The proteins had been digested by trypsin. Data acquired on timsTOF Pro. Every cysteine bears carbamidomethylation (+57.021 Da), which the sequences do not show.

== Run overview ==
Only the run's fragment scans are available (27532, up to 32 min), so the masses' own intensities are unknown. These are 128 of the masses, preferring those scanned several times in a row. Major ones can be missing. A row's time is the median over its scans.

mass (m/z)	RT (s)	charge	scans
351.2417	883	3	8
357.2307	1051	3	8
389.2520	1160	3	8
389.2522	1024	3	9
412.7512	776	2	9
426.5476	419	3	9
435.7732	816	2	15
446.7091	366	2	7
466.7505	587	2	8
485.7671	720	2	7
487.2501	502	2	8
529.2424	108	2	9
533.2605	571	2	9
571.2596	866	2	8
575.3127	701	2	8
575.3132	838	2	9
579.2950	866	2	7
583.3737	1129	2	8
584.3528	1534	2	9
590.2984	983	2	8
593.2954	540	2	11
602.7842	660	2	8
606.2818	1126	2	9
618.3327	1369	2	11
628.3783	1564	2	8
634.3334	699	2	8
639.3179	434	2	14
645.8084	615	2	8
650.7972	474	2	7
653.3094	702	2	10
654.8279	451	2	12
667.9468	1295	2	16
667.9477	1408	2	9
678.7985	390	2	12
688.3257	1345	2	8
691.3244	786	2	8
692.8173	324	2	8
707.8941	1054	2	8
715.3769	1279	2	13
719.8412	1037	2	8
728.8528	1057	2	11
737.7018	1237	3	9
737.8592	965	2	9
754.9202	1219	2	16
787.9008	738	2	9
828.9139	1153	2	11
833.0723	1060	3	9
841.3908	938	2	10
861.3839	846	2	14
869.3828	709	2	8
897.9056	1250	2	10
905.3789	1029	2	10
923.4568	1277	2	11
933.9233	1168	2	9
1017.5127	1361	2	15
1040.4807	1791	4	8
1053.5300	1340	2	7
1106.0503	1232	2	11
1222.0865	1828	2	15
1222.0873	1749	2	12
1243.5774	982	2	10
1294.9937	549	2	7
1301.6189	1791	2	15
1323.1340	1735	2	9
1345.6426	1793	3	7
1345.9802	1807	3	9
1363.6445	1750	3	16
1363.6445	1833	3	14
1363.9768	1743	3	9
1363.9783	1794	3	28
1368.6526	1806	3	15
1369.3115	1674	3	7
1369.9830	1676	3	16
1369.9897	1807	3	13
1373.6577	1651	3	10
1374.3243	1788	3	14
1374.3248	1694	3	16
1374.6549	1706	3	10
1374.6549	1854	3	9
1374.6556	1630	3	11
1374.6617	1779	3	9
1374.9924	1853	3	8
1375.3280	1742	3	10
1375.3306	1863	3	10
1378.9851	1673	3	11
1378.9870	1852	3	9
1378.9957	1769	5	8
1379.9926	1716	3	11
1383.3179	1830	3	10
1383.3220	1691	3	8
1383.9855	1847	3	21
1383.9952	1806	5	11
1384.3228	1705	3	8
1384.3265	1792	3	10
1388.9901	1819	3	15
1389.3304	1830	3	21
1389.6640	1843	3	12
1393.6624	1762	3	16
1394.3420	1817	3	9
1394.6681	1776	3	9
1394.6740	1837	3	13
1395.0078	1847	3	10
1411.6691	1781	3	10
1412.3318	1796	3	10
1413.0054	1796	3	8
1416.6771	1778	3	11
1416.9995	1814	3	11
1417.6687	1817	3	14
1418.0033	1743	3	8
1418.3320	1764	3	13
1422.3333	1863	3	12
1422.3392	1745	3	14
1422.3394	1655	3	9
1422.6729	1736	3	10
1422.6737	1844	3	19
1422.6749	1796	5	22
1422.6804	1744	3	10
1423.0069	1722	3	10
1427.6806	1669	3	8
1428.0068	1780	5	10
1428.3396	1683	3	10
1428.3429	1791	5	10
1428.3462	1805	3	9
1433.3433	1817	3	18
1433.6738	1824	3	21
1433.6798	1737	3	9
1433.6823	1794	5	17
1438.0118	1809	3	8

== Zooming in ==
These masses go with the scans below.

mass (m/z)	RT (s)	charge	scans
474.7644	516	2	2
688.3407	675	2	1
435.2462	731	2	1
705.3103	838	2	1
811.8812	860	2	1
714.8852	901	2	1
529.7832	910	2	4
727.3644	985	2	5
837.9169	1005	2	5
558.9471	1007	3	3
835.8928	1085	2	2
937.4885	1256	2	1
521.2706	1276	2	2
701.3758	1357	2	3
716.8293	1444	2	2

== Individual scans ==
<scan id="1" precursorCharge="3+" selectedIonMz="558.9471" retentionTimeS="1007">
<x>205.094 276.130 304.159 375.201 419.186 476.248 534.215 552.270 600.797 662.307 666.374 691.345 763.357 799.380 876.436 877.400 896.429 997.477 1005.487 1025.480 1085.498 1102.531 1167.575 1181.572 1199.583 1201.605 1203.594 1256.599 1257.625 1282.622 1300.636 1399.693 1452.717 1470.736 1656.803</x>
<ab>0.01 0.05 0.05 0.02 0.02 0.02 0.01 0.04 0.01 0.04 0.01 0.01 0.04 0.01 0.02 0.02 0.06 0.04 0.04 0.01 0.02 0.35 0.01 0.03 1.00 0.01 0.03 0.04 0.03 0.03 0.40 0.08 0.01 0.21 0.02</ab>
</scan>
Peak annotations:
- y2 +ER, 304.159
- y3 +D, 419.186
- y4 +D, 534.215
- y5 +K, 662.307
- y6 +T, 763.357
- y7 +L, 876.436
- y8 +E, 1005.487
- y9 +P, 1102.531
- y10 +P, 1199.583
- y11 +T, 1300.636
- y12 +V, 1399.693
- y13 +A, 1470.736
- b2 +GF, 205.094
- b3 +A, 276.130
- b4 +V, 375.201
- b5 +T, 476.248
- y9-NH3, 1085.498
- y10-H2O, 1181.572
- y11-H2O, 1282.622
- y12-H2O 2+, 691.345
- y13-H2O, 1452.717
- int(PPELTK), 666.374
Interpretation: GFAVTPPELTKDDER (prob. 99%)

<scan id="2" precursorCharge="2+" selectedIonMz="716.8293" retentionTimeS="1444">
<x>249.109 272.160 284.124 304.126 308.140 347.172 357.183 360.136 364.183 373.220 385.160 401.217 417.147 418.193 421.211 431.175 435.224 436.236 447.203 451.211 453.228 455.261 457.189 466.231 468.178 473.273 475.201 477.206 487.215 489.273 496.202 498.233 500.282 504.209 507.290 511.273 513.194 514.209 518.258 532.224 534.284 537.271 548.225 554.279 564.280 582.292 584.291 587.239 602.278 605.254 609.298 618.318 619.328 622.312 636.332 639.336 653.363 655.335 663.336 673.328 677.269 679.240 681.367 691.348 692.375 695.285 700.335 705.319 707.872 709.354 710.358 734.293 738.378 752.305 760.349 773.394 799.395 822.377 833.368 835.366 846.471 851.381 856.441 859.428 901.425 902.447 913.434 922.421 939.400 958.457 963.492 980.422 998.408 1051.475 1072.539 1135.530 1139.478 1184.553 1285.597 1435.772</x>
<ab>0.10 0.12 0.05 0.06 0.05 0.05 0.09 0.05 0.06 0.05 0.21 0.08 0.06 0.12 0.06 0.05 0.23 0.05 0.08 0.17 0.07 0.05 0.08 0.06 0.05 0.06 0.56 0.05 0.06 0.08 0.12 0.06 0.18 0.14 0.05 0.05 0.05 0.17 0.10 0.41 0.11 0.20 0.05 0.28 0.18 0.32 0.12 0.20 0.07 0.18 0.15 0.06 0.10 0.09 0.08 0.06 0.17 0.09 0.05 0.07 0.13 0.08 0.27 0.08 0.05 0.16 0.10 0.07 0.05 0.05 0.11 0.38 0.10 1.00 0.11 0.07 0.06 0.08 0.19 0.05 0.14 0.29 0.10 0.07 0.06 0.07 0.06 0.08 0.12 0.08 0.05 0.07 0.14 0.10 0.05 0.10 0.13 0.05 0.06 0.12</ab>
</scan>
Peak annotations:
- y2 +TE, 249.109
- y4 +PE, 475.201
- y5 +G, 532.224
- y6 +Y, 695.285
- y7 +G, 752.305
- y8 +V, 851.381
- b3 +YSL, 364.183
- b4 +A, 435.224
- b5 +F, 582.292
- b6 +V, 681.367
- b7 +G, 738.378
- b9 +YG, 958.457
- b11 +PE, 1184.553
- b12 +T, 1285.597
- y3-H2O, 360.136
- y4-H2O, 457.189
- y5-H2O, 514.209
- y6-H2O, 677.269
- y7-H2O, 734.293
- y8-H2O, 833.368
- y9-H2O, 980.422
- y10-H2O, 1051.475
- b5-H2O, 564.280
- a6, 653.363
- int(SLA), 272.160
- int(GPE), 284.124
Interpretation: YSLAFVGYGPETE (prob. 99%)

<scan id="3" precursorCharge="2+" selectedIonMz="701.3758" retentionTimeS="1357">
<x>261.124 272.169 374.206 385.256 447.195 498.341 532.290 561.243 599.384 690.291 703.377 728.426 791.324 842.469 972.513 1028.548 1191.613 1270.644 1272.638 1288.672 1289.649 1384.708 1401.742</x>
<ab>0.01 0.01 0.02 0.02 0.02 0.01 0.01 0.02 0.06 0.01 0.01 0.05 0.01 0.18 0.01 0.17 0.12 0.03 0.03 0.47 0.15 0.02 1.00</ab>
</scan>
Peak annotations:
- y2 +PR, 272.169
- y3 +L, 385.256
- y4 +I, 498.341
- y5 +T, 599.384
- y6 +E, 728.426
- y7 +N, 842.469
- y8 +W, 1028.548
- y9 +Y, 1191.613
- y10 +P, 1288.672
- b3 +IPY, 374.206
- y10-H2O, 1270.644
- precursor, 1401.742
- int(PY), 261.124
- int(PYWN), 561.243
Interpretation: IPYWNETILPR (prob. 99%)

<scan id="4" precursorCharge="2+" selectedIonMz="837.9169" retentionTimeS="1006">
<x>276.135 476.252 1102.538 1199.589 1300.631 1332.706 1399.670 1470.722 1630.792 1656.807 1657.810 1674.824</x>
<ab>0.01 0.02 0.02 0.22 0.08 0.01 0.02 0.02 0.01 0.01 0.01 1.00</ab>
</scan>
Same neutral mass as scan 1, in a different charge state and at about the same time. The peaks in common include scan 1's b3, b5, y9, y10, y11 and y13.
Peak annotations:
- y9, 1102.538
- y10 +P, 1199.589
- y11 +T, 1300.631
- y13 +AV, 1470.722
- b3 +GFA, 276.135
- b5 +VT, 476.252
- precursor, 1674.824
Interpretation: GFAVTPPELTKDDER (prob. 90%)

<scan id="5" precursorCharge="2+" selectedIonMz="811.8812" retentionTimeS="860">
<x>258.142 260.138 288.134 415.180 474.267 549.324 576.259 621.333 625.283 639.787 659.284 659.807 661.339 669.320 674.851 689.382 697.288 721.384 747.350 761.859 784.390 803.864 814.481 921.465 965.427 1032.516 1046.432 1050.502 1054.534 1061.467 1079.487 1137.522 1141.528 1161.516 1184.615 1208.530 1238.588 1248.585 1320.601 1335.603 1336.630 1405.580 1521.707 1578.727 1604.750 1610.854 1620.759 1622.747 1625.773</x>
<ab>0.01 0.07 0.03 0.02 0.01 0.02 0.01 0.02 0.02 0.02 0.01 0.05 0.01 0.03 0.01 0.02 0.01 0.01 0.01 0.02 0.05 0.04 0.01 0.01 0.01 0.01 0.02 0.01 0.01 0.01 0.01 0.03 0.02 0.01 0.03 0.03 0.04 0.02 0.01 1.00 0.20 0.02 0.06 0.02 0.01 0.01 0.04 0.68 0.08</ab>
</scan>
Peak annotations:
- y4, 474.267
- y5 +F, 621.333
- y6 +Y, 784.390
- y7 +H, 921.465
- y8 +E, 1050.502
- y9 +S, 1137.522
- y10 +T, 1238.588
- y12 +WP, 1521.707
- b2 +TW, 288.134
- y2-NH3, 258.142
- y11-NH3 2+, 659.807
- a2, 260.138
Interpretation: TWPTSEHYFQAQK (prob. 90%)

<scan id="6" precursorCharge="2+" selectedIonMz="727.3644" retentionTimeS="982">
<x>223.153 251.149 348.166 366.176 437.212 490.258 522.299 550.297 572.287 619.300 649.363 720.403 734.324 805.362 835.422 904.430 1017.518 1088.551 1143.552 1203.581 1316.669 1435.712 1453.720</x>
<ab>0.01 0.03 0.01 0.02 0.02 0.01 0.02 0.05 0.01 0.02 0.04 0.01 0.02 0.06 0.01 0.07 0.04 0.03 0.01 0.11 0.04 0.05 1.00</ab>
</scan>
Peak annotations:
- y4, 490.258
- y5 +E, 619.300
- y6 +D, 734.324
- y7 +A, 805.362
- y8 +V, 904.430
- y9 +L, 1017.518
- y10 +A, 1088.551
- y11 +D, 1203.581
- y12 +L, 1316.669
- b2 +HL, 251.149
- b3 +D, 366.176
- b4 +A, 437.212
- b5 +L, 550.297
- b6 +V, 649.363
- b7 +A, 720.403
- b8 +D, 835.422
- b3-H2O, 348.166
- a2, 223.153
- a5, 522.299
- precursor, 1453.720
Interpretation: HLDALVADEDLSR (prob. 99%)

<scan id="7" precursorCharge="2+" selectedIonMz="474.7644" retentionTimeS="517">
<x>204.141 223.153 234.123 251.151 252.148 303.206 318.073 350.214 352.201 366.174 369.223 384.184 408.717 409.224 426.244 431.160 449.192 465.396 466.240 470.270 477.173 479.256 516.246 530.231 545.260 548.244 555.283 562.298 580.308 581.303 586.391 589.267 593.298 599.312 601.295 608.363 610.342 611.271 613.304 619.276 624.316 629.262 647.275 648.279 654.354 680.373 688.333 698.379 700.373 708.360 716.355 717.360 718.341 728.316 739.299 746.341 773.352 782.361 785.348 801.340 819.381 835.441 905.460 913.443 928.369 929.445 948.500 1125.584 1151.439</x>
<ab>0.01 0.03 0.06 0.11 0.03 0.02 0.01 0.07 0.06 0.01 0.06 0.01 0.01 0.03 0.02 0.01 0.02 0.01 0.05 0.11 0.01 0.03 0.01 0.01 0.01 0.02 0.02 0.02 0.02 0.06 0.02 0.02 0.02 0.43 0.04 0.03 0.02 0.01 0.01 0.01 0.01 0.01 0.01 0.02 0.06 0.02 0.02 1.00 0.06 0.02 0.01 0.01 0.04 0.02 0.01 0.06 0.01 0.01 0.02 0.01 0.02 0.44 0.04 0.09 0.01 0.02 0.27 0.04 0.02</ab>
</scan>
Peak annotations:
- y3 +PPR, 369.223
- y4 +T, 470.270
- y5 +E, 599.312
- y6 +V, 698.379
- y7 +H, 835.441
- b2 +LH, 251.151
- b3 +V, 350.214
- b4 +E, 479.256
- b5 +T, 580.308
- y3-NH3, 352.201
- y5-H2O, 581.303
- y6-H2O, 680.373
- y7-H2O 2+, 409.224
- b5-H2O, 562.298
- a2, 223.153
- int(HVE), 366.174
Interpretation: LHVETPPR (prob. 99%)

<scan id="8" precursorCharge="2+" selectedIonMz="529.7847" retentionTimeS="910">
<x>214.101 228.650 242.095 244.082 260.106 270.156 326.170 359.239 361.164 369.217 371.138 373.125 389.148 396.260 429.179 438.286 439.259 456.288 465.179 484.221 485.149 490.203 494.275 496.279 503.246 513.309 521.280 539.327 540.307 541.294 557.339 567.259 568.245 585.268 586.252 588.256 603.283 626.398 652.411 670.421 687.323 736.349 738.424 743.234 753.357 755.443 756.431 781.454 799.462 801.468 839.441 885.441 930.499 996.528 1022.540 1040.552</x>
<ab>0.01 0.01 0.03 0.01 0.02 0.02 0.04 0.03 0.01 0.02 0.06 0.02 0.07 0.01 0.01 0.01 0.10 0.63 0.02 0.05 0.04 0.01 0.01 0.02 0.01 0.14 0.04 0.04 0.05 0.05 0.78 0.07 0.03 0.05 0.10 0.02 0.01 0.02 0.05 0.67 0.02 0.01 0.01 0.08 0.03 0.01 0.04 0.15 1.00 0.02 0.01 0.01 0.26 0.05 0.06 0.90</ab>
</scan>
Peak annotations:
- y3 +AIR, 359.239
- y4 +P, 456.288
- y4 2+, 228.650
- y5 +T, 557.339
- y6 +I, 670.421
- y7 +E, 799.462
- y8 +M, 930.499
- b2 +QM, 260.106
- b3 +E, 389.148
- b5 +IT, 603.283
- y4-NH3, 439.259
- y5-H2O, 539.327
- y5-NH3, 540.307
- y6-H2O, 652.411
- y7-H2O, 781.454
- b2-H2O, 242.095
- b3-H2O, 371.138
- b4-H2O, 484.221
- b5-H2O, 585.268
- b5-NH3, 586.252
- b7-H2O, 753.357
- precursor-NH3 2+, 521.280
Interpretation: QMEITPAIR (prob. 99%)

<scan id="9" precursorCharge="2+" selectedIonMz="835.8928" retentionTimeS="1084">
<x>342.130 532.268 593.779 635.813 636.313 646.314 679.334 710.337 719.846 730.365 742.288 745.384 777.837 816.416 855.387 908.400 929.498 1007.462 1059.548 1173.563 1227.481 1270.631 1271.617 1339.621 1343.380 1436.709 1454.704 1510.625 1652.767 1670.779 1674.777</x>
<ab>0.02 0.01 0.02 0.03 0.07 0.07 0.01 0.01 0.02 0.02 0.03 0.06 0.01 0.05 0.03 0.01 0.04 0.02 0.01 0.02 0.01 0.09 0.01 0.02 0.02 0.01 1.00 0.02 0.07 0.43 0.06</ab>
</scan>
Peak annotations:
- y4, 532.268
- y5 +N, 646.314
- y6 +V, 745.384
- y7 +A, 816.416
- y8 +L, 929.498
- y10 +DE, 1173.563
- y11 +P, 1270.631
- y11 2+, 635.813
- y12 2+ +S, 679.334
- y13 +P, 1454.704
- b7, 742.288
- b8 +L, 855.387
- y13-H2O, 1436.709
- b9-H2O, 908.400
- b10-H2O, 1007.462
- precursor, 1670.779
- int(PDE), 342.130
Interpretation: SEPSPDELAVNDELR (prob. 99%)

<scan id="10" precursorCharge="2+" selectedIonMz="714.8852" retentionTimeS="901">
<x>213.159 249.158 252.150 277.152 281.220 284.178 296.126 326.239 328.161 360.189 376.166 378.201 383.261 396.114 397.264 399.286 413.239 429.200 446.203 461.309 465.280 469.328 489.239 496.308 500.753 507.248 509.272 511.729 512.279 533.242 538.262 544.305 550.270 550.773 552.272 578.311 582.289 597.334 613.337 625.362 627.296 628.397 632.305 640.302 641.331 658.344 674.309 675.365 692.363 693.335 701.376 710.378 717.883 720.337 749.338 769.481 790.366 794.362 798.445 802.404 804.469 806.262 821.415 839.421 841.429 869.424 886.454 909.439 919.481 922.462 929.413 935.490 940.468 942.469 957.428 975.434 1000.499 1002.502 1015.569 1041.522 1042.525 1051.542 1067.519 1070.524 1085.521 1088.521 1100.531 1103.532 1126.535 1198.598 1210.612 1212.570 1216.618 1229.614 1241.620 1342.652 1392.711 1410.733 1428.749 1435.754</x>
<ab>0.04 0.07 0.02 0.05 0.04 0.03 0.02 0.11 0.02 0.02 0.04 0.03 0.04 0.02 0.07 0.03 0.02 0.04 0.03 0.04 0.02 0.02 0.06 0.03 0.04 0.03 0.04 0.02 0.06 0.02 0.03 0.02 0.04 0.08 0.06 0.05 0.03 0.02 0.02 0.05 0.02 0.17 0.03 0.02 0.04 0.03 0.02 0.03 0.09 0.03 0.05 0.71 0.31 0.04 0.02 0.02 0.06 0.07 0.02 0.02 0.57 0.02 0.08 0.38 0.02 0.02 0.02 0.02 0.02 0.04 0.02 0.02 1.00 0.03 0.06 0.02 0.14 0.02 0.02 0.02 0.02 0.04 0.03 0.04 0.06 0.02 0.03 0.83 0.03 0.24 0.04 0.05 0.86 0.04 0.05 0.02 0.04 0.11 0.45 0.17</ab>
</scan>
Peak annotations:
- y4, 512.279
- y6 +PT, 710.378
- y7 +E, 839.421
- y8 +T, 940.468
- y9 +Y, 1103.532
- y9 2+, 552.272
- y10 +I, 1216.618
- y11 2+ +V, 658.344
- b2 +IV, 213.159
- b3 +I, 326.239
- y6-H2O, 692.363
- y7-H2O, 821.415
- y8-H2O, 922.462
- y9-H2O, 1085.521
- y10-H2O, 1198.598
- b6-H2O, 701.376
- int(IY-CO), 249.158
- int(IY), 277.152
- int(IYT-H2O), 360.189
- int(IYT), 378.201
Interpretation: IVIYTEPTDLHK (prob. 99%)

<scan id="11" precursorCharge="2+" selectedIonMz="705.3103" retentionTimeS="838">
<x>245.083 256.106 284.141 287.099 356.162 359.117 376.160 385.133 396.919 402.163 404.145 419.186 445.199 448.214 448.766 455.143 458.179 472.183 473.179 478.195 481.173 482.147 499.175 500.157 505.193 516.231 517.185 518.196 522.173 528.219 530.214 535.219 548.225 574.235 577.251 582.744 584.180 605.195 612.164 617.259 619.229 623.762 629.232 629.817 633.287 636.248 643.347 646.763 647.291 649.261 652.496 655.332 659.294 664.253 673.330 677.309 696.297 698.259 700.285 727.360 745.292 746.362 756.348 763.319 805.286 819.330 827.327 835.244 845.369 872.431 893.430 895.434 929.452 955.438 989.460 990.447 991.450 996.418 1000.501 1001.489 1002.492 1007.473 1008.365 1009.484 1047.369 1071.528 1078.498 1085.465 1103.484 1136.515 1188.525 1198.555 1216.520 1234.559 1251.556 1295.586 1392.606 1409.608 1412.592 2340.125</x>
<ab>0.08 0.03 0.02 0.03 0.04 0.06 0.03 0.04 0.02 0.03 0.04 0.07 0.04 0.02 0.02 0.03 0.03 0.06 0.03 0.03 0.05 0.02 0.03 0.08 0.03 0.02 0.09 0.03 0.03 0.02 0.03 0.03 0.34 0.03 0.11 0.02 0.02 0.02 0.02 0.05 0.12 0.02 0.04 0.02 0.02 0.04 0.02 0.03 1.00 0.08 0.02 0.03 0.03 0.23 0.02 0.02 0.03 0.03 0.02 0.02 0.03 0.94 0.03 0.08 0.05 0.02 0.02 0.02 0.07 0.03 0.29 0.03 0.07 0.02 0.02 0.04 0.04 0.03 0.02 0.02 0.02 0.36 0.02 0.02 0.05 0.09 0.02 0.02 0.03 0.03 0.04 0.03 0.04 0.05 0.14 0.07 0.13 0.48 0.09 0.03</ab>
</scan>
Peak annotations:
- y3 +EDR, 419.186
- y4 +E, 548.225
- y5 +V, 647.291
- y6 +V, 746.362
- y7 +F, 893.430
- y8 +N, 1007.473
- y9 +E, 1136.515
- b5, 517.185
- b6 +F, 664.253
- b7 +V, 763.319
- y3-NH3, 402.163
- y4-H2O, 530.214
- y8-H2O, 989.460
- y8-NH3, 990.447
- b4-H2O, 385.133
- b5-H2O, 499.175
- b5-NH3, 500.157
- b8-NH3, 845.369
- precursor-H2O 2+, 696.297
- precursor, 1409.608
- int(DEN), 359.117
- y8-NH3 isotope, 991.450
Interpretation: SADENFVVEEDR (prob. 99%)

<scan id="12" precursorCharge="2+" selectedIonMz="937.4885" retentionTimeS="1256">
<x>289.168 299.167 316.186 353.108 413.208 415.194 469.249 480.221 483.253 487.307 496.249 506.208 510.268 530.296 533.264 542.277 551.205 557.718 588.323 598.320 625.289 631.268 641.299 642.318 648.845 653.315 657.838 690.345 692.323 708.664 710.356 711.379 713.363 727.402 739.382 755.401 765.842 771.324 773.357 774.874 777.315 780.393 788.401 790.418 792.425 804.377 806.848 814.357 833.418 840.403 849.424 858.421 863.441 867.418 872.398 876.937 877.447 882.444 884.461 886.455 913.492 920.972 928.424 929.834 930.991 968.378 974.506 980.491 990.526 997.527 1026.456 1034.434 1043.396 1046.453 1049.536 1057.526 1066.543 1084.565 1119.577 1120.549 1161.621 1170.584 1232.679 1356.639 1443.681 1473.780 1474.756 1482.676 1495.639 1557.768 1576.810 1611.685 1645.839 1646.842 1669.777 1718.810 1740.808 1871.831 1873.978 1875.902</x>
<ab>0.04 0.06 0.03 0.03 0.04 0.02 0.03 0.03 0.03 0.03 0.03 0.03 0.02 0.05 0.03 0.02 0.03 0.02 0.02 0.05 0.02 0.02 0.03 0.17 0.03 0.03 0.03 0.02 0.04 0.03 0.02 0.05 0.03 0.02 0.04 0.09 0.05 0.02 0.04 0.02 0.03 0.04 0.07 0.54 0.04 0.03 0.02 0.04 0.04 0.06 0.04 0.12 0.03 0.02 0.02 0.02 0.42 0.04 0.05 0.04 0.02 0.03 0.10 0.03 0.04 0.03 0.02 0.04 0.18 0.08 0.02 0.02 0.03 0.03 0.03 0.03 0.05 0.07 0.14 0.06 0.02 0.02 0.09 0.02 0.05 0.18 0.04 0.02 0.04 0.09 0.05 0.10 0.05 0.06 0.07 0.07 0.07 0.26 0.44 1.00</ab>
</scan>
Peak annotations:
- y4, 530.296
- y6 +PY, 790.418
- y7 +S, 877.447
- y8 +L, 990.526
- y9 +E, 1119.577
- y12 +NQI, 1474.756
- y13 2+ +T, 788.401
- y14 +A, 1646.842
- b3 +NIA, 299.167
- b6 +TNQ, 642.318
- b7 +I, 755.401
- b9 +EL, 997.527
- b10 +S, 1084.565
- b5-H2O, 496.249
- b6-NH3, 625.289
- b8-NH3, 867.418
- b9-NH3, 980.491
- b10-H2O, 1066.543
- a7, 727.402
- precursor, 1873.978
- int(ATNQ), 415.194
Interpretation: NIATNQIELSPYLQNR (prob. 99%)

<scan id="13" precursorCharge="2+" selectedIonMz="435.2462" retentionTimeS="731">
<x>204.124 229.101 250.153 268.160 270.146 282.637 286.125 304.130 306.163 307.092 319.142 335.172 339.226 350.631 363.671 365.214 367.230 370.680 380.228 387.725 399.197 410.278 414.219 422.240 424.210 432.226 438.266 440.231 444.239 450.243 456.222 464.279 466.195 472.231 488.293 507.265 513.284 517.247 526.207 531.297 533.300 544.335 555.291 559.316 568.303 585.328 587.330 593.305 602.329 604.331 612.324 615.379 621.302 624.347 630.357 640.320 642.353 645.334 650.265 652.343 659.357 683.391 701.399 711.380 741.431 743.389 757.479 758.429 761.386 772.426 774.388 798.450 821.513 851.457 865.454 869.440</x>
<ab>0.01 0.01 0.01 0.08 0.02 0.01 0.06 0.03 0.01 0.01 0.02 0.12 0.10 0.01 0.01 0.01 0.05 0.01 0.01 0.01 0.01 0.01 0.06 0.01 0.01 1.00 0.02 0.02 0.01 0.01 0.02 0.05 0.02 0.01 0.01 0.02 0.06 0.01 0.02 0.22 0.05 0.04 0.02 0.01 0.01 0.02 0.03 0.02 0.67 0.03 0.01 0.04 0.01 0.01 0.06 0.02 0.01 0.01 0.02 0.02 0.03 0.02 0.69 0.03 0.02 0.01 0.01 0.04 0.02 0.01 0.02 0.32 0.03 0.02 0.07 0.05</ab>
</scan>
Peak annotations:
- y3 +MGK, 335.172
- y4 +P, 432.226
- y5 +V, 531.297
- y6 +A, 602.329
- y7 +V, 701.399
- y8 +P, 798.450
- b3 +APV, 268.160
- b5 +AV, 438.266
- b3-H2O, 250.153
- int(PM), 229.101
- int(PVAV), 367.230
Interpretation: APVAVPMGK (prob. 99%)

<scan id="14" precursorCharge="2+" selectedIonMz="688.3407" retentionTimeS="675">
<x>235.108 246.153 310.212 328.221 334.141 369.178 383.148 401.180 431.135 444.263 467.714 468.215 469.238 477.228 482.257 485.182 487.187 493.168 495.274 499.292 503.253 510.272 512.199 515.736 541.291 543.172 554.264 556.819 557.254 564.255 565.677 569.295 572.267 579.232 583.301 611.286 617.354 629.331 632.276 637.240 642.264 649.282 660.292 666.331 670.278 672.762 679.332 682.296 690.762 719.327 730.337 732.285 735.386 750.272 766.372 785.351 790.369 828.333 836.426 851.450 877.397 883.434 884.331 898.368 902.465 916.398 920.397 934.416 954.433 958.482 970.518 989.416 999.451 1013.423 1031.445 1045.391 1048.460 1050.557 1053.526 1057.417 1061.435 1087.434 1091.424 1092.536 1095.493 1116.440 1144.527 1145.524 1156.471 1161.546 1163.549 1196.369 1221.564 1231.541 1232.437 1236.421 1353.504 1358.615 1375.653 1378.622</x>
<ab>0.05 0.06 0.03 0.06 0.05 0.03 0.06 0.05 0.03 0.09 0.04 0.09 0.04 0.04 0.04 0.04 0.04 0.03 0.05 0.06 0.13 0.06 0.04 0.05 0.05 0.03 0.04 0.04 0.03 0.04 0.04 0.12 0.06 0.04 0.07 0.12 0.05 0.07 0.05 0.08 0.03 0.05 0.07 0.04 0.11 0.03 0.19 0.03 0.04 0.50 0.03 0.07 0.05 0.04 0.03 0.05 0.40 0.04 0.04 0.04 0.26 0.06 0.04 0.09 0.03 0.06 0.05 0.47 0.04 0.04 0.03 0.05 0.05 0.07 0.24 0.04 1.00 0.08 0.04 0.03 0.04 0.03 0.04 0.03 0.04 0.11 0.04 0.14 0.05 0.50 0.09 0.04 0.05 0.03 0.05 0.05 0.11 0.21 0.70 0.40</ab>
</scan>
Peak annotations:
- y2 +AR, 246.153
- y5 +ADA, 503.253
- y7 +SE, 719.327
- y8 +A, 790.369
- y9 +S, 877.397
- y10 +G, 934.416
- y10 2+, 467.714
- y11 +N, 1048.460
- y12 +I, 1161.546
- b3 +TII, 328.221
- b5 +NG, 499.292
- y10-H2O, 916.398
- y11-NH3, 1031.445
- y11-H2O 2+, 515.736
- y12-NH3, 1144.527
- y12-H2O 2+, 572.267
- b3-H2O, 310.212
- b5-NH3, 482.257
- b6-NH3, 569.295
- precursor-H2O 2+, 679.332
Interpretation: TIINGSASEADAAR (prob. 99%)

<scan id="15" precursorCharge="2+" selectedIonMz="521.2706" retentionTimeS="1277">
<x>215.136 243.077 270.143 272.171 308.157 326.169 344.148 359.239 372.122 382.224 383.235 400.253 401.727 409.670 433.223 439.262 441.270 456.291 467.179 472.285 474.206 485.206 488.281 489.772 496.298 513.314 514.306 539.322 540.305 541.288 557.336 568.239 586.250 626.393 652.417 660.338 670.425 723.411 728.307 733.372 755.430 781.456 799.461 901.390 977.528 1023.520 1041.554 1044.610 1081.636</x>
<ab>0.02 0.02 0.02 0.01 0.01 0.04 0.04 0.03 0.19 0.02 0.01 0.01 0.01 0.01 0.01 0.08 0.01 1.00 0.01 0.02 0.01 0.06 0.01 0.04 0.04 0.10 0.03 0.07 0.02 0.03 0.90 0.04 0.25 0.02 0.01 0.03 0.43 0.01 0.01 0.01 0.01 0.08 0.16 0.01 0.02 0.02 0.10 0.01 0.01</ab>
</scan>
Against scan 8, the neutral mass is about 17.03 Da lighter. Shared peaks include scan 8's y3, y4, y5, y6 and y7. Shifted by that mass: that scan's b2 to 243.077, b3 to 372.122, b5 to 586.250.
Peak annotations:
- y3 +AIR, 359.239
- y4 +P, 456.291
- y5 +T, 557.336
- y6 +I, 670.425
- y7 +E, 799.461
- b2 +(pyro)-QM, 243.077
- b3 +E, 372.122
- b4 +I, 485.206
- b5 +T, 586.250
- y4-NH3, 439.262
- y5-H2O, 539.322
- y5-NH3, 540.305
- y6-H2O, 652.417
- y7-H2O, 781.456
- b5-H2O, 568.239
- int(IT), 215.136
- int(TPA), 270.143
Interpretation: (pyro)-QMEITPAIR (prob. 99%)

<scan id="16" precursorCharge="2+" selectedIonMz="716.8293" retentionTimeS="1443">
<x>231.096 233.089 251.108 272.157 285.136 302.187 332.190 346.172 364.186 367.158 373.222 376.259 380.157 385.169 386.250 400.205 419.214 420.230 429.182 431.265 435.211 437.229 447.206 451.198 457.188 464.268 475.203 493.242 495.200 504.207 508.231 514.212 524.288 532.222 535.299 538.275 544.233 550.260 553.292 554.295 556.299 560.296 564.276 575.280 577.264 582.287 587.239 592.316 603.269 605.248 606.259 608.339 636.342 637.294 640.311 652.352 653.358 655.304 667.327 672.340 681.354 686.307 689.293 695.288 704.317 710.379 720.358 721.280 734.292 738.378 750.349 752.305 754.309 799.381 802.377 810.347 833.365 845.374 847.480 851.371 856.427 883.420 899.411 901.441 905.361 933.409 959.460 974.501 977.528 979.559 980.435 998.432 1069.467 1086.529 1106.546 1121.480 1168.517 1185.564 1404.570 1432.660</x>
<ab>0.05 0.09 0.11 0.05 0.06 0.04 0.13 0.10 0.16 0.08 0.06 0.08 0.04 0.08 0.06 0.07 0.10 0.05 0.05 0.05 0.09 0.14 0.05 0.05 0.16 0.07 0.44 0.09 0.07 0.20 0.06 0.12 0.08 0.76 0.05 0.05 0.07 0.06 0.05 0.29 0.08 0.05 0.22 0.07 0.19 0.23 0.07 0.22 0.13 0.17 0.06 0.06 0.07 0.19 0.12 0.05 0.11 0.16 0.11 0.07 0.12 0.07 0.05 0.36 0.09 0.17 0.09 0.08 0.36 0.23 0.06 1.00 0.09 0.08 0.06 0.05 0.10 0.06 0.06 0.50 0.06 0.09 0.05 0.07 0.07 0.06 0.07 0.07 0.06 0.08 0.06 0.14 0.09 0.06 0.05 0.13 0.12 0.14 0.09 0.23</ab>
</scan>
Same precursor as scan 2 and at about the same time. Recurring here: scan 2's b5, b6, b7, y4, y5, y6, y7 and y8.
Peak annotations:
- y4, 475.203
- y5 +G, 532.222
- y6 +Y, 695.288
- y7 +G, 752.305
- y8 +V, 851.371
- y9 +F, 998.432
- y10 +A, 1069.467
- b3 +YSL, 364.186
- b5 +AF, 582.287
- b6 +V, 681.354
- b7 +G, 738.378
- b8 +Y, 901.441
- y2-H2O, 231.096
- y4-H2O, 457.188
- y5-H2O, 514.212
- y7-H2O, 734.292
- y8-H2O, 833.365
- y9-H2O, 980.435
- b2-H2O, 233.089
- b3-H2O, 346.172
- b5-H2O, 564.276
- b7-H2O, 720.358
- b8-H2O, 883.420
- a5, 554.295
- a6, 653.358
- a7, 710.379
- precursor, 1432.660
- int(SLA), 272.157
- int(GPET), 385.169
- int(LAFV), 431.265
Interpretation: YSLAFVGYGPETE (prob. 99%)

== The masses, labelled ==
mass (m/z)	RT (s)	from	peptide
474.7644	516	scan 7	LHVETPPR
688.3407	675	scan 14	TIINGSASEADAAR
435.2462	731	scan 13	APVAVPMGK
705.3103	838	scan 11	SADENFVVEEDR
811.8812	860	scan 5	TWPTSEHYFQAQK
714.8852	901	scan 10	IVIYTEPTDLHK
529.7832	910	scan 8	QMEITPAIR
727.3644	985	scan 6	HLDALVADEDLSR
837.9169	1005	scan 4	GFAVTPPELTKDDER
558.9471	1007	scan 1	GFAVTPPELTKDDER
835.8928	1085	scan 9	SEPSPDELAVNDELR
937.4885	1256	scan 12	NIATNQIELSPYLQNR
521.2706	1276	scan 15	(pyro)-QMEITPAIR
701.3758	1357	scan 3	IPYWNETILPR
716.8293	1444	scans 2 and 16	YSLAFVGYGPETE